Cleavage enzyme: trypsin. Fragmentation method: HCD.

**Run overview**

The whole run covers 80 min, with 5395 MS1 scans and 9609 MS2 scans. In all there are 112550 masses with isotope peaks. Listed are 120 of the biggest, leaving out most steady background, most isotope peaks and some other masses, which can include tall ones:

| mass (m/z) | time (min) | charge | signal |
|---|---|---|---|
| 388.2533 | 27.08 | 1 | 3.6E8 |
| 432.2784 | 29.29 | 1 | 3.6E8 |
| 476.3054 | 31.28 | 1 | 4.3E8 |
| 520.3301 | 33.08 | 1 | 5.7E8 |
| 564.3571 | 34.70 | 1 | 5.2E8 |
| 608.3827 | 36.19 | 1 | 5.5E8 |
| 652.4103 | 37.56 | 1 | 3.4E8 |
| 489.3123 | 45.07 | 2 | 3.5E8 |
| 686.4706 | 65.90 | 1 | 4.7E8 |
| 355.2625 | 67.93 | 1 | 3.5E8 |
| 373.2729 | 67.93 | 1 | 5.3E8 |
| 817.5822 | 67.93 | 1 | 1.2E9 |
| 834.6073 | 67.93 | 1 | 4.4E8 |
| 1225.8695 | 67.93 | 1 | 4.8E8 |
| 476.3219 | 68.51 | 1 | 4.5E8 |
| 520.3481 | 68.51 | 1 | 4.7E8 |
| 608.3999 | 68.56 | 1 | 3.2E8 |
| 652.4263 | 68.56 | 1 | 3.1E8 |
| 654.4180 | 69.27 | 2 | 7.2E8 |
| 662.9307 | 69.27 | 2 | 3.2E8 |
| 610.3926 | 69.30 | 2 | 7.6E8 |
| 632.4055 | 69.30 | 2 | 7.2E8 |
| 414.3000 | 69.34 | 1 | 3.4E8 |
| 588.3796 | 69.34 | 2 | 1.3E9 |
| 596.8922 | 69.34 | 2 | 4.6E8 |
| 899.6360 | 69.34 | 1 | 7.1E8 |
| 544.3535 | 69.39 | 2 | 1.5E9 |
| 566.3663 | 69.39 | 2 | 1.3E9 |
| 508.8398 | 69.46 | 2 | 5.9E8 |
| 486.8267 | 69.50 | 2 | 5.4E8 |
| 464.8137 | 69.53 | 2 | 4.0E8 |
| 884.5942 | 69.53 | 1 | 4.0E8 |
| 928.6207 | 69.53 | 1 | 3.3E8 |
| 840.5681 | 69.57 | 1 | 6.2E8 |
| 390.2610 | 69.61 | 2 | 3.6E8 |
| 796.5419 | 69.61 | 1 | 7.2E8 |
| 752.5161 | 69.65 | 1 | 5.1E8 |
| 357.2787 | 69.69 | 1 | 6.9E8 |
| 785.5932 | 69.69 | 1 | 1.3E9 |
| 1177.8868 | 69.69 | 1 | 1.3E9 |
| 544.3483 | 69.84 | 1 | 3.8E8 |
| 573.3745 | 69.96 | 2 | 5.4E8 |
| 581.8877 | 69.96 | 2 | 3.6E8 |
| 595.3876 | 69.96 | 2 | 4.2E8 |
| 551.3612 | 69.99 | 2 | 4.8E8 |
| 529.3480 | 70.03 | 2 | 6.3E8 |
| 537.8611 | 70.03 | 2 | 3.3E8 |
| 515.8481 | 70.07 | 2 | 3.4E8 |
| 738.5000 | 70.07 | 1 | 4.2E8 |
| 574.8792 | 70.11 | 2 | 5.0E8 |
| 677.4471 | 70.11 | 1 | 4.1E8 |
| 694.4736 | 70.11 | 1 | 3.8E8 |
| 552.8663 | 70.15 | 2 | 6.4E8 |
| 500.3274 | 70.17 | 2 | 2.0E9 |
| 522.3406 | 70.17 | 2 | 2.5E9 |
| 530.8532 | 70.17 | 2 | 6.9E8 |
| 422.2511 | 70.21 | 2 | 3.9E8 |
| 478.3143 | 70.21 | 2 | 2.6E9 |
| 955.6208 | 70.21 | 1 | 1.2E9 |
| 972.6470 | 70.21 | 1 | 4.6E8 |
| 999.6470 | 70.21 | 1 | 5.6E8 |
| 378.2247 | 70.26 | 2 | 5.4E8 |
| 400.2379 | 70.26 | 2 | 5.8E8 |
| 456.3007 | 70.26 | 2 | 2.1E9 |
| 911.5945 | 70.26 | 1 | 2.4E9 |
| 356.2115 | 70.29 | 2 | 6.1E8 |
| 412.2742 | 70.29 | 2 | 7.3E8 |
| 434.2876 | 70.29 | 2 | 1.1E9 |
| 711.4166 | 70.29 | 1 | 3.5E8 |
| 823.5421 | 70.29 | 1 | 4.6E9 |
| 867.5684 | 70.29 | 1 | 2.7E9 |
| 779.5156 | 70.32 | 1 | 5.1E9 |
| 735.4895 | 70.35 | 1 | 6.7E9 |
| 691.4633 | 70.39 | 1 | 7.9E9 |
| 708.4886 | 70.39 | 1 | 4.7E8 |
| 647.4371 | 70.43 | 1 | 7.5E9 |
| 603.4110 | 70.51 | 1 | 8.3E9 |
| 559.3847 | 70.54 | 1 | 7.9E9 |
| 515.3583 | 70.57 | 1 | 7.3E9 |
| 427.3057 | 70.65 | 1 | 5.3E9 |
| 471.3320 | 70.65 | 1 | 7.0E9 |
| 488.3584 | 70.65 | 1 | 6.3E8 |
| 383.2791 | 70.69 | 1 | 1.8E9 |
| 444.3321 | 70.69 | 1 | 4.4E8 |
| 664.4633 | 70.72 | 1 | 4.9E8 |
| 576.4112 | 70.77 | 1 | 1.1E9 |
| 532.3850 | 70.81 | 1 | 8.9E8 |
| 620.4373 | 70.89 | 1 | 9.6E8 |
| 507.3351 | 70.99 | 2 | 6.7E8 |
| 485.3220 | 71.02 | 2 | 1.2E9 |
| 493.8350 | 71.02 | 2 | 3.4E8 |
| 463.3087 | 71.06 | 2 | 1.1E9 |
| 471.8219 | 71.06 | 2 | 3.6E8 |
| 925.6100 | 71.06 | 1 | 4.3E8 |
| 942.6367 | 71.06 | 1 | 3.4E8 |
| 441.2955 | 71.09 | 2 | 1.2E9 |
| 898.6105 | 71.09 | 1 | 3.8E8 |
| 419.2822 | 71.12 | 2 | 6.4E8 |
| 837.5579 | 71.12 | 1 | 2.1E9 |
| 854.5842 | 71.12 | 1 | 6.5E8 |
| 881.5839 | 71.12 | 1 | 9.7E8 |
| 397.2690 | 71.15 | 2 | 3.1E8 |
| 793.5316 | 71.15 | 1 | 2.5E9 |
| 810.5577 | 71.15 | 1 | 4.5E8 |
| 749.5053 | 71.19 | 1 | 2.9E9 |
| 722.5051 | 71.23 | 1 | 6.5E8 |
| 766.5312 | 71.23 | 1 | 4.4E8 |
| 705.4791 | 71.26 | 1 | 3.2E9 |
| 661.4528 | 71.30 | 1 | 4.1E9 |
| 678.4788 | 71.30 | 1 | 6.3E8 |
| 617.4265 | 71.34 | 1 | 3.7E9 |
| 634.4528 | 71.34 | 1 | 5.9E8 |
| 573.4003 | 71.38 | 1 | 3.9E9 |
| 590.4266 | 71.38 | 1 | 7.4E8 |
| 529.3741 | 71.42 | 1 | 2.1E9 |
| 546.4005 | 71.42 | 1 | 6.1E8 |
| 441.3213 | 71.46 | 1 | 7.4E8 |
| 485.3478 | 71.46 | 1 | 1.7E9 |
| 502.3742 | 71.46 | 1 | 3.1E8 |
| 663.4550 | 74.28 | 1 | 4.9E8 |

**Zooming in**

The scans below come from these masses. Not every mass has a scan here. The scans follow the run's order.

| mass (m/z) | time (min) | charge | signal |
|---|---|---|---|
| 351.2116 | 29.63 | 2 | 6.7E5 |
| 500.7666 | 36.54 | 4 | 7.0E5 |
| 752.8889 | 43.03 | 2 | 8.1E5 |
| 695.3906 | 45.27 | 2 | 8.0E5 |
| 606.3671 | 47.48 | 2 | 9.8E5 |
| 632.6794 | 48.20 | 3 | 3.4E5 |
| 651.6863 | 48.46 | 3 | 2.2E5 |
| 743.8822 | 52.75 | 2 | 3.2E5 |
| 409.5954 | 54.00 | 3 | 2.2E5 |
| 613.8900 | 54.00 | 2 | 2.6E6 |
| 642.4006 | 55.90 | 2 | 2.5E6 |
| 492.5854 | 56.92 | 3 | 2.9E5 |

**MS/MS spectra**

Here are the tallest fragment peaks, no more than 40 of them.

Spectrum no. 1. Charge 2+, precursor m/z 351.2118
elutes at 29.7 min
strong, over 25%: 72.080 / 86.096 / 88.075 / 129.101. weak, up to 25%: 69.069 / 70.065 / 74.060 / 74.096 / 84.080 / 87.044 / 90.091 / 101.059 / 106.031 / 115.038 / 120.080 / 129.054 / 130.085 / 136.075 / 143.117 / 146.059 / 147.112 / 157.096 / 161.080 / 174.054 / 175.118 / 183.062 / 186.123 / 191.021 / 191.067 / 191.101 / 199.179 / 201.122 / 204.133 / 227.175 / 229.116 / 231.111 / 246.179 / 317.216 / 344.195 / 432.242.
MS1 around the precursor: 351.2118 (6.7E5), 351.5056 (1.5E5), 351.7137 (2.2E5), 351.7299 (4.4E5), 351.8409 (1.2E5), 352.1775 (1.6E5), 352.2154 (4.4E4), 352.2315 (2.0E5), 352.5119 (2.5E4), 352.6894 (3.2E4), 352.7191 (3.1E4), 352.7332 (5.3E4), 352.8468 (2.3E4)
Assignment: GVLDIGK (more likely than not, 75%) or LGVDIGK (less likely, 15%)
Peak assignments (top candidate): {"y1": 147.11, "y2": 204.13, "y3": 317.22, "y4": 432.24, "b2": 157.10, "y1-NH3": 130.09, "y2-H2O": 186.12, "a2": 129.10, "LD-CO internal": 201.12, "LD internal": 229.12, "immonium V": 72.08, "immonium K-NH3": 84.08, "immonium L/I": 86.10}

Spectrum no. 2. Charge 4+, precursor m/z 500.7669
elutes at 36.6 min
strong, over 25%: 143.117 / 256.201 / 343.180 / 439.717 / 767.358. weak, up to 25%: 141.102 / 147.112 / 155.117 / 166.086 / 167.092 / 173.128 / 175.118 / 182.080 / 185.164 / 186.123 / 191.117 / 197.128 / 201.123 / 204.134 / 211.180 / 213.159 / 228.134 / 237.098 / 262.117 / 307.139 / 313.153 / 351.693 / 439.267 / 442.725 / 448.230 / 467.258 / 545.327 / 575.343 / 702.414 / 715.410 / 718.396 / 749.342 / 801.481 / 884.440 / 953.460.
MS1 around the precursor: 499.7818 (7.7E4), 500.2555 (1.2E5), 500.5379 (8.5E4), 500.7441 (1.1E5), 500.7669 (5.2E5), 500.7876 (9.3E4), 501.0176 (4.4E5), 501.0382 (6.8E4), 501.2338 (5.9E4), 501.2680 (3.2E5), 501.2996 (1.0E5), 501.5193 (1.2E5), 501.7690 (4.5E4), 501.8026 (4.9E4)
Assignment: NIKQSGASSPPGSLMLVEGK (about even, 50%) or something unlisted (about even, 50%)
Peak assignments: {"y1": 147.11, "y2": 204.13, "y3²⁺": 167.09, "y5": 545.33, "y9²⁺": 467.26, "b2": 228.13, "y2-H2O": 186.12, "b10-NH3": 953.46}

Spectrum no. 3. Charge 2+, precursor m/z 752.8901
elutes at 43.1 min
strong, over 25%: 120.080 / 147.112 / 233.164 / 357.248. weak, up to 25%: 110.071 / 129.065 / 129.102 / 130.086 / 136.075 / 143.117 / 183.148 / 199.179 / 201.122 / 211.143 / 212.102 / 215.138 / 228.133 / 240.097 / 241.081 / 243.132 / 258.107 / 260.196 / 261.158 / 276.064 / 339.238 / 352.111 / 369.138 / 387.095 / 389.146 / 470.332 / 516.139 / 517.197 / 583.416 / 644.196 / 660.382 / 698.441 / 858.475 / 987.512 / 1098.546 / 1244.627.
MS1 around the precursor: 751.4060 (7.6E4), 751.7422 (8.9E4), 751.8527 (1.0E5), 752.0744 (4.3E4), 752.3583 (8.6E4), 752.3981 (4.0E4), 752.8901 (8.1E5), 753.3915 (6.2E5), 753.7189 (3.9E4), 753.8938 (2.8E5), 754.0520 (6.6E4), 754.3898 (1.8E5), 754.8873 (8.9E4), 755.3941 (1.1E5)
Assignment: FLEQEC(cam)DILPLK (almost certain, 99%)
Peak assignments: {"y1": 147.11, "y2": 260.20, "y3": 357.25, "y4": 470.33, "y5": 583.42, "y6": 698.44, "y7": 858.48, "y8": 987.51, "b2": 261.16, "y1-H2O": 129.10, "y1-NH3": 130.09, "y3-H2O": 339.24, "y9-NH3": 1098.55, "a2": 233.16, "LP-CO internal": 183.15, "LP internal": 211.14, "LE-CO internal": 215.14, "EQ-H2O internal": 240.10, "LE internal": 243.13, "EQ internal": 258.11, "C(cam)D internal": 276.06, "C(cam)DI internal": 389.15, "immonium F": 120.08}

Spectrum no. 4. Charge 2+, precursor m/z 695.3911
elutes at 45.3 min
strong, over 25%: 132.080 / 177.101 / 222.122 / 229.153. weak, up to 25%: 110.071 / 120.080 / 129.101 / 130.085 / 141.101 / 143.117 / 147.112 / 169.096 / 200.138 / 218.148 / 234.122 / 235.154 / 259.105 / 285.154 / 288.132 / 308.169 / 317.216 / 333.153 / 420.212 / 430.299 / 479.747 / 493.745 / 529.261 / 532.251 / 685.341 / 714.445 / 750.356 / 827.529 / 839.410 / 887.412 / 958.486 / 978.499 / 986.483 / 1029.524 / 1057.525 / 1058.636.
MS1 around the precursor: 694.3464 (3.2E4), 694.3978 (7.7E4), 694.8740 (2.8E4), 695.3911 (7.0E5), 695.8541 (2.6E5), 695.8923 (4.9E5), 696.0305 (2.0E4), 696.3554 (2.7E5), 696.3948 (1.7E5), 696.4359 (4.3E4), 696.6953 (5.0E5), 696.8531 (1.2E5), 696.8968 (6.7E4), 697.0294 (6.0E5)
Assignment: (cam)-FQTELGNLLVAK (more likely than not, 75%) or something unlisted (less likely, 25%)
Peak assignments: {"y1": 147.11, "y2": 218.15, "y3": 317.22, "y4": 430.30, "y7": 714.45, "y8": 827.53, "b2": 333.15, "y1-H2O": 129.10, "y1-NH3": 130.09, "y2-H2O": 200.14, "a1": 177.10, "LGN internal": 285.15, "immonium F": 120.08}

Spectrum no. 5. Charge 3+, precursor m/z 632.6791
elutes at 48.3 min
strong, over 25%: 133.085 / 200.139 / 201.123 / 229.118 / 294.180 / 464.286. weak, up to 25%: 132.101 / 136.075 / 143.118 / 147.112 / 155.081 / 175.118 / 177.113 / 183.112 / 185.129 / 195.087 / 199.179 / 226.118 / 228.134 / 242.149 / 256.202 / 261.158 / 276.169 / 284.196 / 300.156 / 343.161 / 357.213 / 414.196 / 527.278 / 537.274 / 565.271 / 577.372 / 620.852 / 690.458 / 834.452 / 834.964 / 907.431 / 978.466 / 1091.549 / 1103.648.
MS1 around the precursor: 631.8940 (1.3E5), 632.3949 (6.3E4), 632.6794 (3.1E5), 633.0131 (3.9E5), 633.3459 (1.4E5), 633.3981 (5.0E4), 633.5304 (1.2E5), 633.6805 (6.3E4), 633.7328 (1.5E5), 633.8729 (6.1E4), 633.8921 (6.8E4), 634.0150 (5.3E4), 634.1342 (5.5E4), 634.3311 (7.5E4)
Assignment: VEADLAGHGQEVLIGLFK (almost certain, 99%)
Peak assignments: {"y1": 147.11, "y2": 294.18, "y4": 464.29, "y5": 577.37, "y6": 690.46, "y10": 1103.65, "y11²⁺": 620.85, "y16²⁺": 834.45, "b2": 229.12, "b3": 300.16, "b10": 978.47, "y2-H2O": 276.17, "a2": 201.12, "LA internal": 185.13, "GH internal": 195.09, "LAG internal": 242.15, "LF internal": 261.16, "LIG internal": 284.20, "GQEV internal": 414.20}

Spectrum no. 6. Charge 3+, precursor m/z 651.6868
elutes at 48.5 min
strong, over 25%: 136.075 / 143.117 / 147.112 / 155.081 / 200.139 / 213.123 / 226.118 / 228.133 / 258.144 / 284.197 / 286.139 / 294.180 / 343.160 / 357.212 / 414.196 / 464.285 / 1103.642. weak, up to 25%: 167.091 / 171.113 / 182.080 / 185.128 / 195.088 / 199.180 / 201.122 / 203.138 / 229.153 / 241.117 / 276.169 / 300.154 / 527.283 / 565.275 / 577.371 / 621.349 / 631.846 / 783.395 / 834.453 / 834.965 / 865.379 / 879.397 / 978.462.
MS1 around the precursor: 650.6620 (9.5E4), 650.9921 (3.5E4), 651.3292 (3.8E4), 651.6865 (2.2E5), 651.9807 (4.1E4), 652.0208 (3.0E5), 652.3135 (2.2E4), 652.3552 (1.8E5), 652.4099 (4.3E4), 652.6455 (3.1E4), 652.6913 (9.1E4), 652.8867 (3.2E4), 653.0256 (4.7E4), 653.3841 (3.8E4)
Assignment: (cam)-VEADLAGHGQEVLIGLFK (less likely, 35%) or something unlisted (more likely than not, 65%)
Peak assignments: {"y1": 147.11, "y2": 294.18, "y4": 464.29, "y5": 577.37, "y10": 1103.64, "y16²⁺": 834.45, "b2": 286.14, "y2-H2O": 276.17, "a2": 258.14, "LIG internal": 284.20, "ADL internal": 300.15, "GQEV internal": 414.20}

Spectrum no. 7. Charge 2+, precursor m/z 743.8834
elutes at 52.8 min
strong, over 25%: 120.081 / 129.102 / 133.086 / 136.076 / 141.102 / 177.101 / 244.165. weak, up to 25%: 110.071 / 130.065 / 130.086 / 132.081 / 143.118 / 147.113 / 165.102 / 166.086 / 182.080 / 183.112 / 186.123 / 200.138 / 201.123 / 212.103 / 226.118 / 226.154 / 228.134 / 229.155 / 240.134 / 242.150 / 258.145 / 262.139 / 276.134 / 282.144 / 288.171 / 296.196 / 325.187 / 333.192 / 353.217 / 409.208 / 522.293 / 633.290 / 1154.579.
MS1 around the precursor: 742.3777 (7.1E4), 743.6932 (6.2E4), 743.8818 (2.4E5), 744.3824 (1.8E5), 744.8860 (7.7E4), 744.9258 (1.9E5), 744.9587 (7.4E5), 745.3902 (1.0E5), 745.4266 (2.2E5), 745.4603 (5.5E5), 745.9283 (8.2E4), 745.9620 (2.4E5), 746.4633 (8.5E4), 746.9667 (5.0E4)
Assignment: (cam)-FKDIFQEIFDK (more likely than not, 70%) or something unlisted (less likely, 30%)
Peak assignments: {"y1": 147.11, "y2": 262.14, "y3": 409.21, "y4": 522.29, "y9": 1154.58, "b2": 333.19, "y1-H2O": 129.10, "y1-NH3": 130.09, "a1": 177.10, "immonium F": 120.08}

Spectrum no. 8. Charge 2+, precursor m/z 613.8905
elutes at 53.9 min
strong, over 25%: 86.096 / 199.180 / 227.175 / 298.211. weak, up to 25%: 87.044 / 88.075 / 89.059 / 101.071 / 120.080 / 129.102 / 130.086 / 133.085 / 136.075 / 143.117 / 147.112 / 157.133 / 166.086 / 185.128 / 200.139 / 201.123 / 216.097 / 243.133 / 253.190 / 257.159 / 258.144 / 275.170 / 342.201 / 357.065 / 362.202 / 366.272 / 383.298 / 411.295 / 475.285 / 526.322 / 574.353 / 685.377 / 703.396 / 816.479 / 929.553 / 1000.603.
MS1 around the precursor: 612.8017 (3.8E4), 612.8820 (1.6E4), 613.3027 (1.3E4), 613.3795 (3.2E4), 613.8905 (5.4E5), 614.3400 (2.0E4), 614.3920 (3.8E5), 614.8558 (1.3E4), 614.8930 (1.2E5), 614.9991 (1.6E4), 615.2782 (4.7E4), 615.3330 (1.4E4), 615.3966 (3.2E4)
Assignment: LIALLEVLSQK (almost certain, 99%)
Peak assignments: {"y1": 147.11, "y2": 275.17, "y3": 362.20, "y4": 475.29, "y5": 574.35, "y6": 703.40, "y7": 816.48, "y9": 1000.60, "b2": 227.18, "b3": 298.21, "b4": 411.30, "y1-H2O": 129.10, "y1-NH3": 130.09, "y2-H2O": 257.16, "y2-NH3": 258.14, "a2": 199.18, "a4": 383.30, "IA-CO internal": 157.13, "IA internal": 185.13, "LS internal": 201.12, "SQ internal": 216.10, "LE internal": 243.13, "LEV internal": 342.20, "immonium L/I": 86.10, "immonium Q": 101.07}

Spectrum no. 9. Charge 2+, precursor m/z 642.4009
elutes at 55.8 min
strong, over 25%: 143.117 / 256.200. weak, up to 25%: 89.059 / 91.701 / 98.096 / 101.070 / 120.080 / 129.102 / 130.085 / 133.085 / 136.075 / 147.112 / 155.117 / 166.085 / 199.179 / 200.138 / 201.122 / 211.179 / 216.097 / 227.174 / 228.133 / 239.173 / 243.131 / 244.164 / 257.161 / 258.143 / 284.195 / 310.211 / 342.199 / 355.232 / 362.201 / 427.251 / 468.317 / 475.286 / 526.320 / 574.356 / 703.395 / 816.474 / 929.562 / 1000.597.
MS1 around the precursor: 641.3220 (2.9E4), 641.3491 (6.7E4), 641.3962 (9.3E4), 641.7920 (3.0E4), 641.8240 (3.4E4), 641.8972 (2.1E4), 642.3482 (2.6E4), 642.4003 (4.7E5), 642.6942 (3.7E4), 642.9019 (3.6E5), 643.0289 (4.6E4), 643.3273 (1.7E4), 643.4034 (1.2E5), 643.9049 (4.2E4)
Compared with scan 8, the neutral mass is about 57.02 Da heavier. Shared peaks include that scan's y1, y3, y4, y5, y6, y7 and y9. Shifted by that mass: scan 8's b2 to 284.20, b3 to 355.23, b4 to 468.32.
Assignment: (cam)-LIALLEVLSQK (more likely than not, 70%) or something unlisted (less likely, 30%)
Peak assignments: {"y1": 147.11, "y3": 362.20, "y4": 475.29, "y5": 574.36, "y6": 703.40, "y7": 816.47, "y8": 929.56, "y9": 1000.60, "b2": 284.20, "b3": 355.23, "b4": 468.32, "y1-H2O": 129.10, "y1-NH3": 130.09, "y2-H2O": 257.16, "y2-NH3": 258.14, "a1": 143.12, "a2": 256.20, "LL-CO internal": 199.18, "LS internal": 201.12, "SQ internal": 216.10, "LL internal": 227.17, "LE internal": 243.13, "LEV internal": 342.20, "ALLE internal": 427.25, "immonium Q": 101.07}

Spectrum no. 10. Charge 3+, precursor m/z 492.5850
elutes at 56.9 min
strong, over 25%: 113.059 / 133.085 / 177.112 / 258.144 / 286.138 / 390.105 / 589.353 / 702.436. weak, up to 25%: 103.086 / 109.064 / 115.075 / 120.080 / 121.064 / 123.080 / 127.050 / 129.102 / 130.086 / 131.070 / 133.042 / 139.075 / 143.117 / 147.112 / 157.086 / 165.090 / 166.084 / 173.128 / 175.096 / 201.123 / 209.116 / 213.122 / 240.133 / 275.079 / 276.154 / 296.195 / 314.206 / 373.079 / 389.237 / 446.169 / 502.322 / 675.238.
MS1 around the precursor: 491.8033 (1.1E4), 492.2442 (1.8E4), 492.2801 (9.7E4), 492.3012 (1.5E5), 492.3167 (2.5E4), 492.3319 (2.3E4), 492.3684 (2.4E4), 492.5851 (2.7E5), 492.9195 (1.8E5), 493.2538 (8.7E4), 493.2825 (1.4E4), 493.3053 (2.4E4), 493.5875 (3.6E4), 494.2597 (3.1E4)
Assignment: (cam)-DIC(cam)NDVLSLLEK (more likely than not, 70%) or something unlisted (less likely, 30%)
Peak assignments: {"y1": 147.11, "y2": 276.15, "y3": 389.24, "y4": 502.32, "y5": 589.35, "y6": 702.44, "b2": 286.14, "b3": 446.17, "b5": 675.24, "y1-H2O": 129.10, "y1-NH3": 130.09, "a2": 258.14, "LSL-H2O internal": 296.20, "LSL internal": 314.21, "C(cam)ND internal": 390.11, "immonium C(cam)": 133.04}

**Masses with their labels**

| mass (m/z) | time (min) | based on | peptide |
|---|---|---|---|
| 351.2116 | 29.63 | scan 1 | GVLDIGK (uncertain) |
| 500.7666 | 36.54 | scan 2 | NIKQSGASSPPGSLMLVEGK (uncertain) |
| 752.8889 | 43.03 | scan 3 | FLEQEC(cam)DILPLK |
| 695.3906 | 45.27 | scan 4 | (cam)-FQTELGNLLVAK (uncertain) |
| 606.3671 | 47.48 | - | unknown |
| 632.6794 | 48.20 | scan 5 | VEADLAGHGQEVLIGLFK |
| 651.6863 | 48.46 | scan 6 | (cam)-VEADLAGHGQEVLIGLFK (only a guess) |
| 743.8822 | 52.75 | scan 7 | (cam)-FKDIFQEIFDK (uncertain) |
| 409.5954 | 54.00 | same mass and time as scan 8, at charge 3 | LIALLEVLSQK |
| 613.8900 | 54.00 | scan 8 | LIALLEVLSQK |
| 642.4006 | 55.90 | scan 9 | (cam)-LIALLEVLSQK (uncertain) |
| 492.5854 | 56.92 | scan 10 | (cam)-DIC(cam)NDVLSLLEK (uncertain) |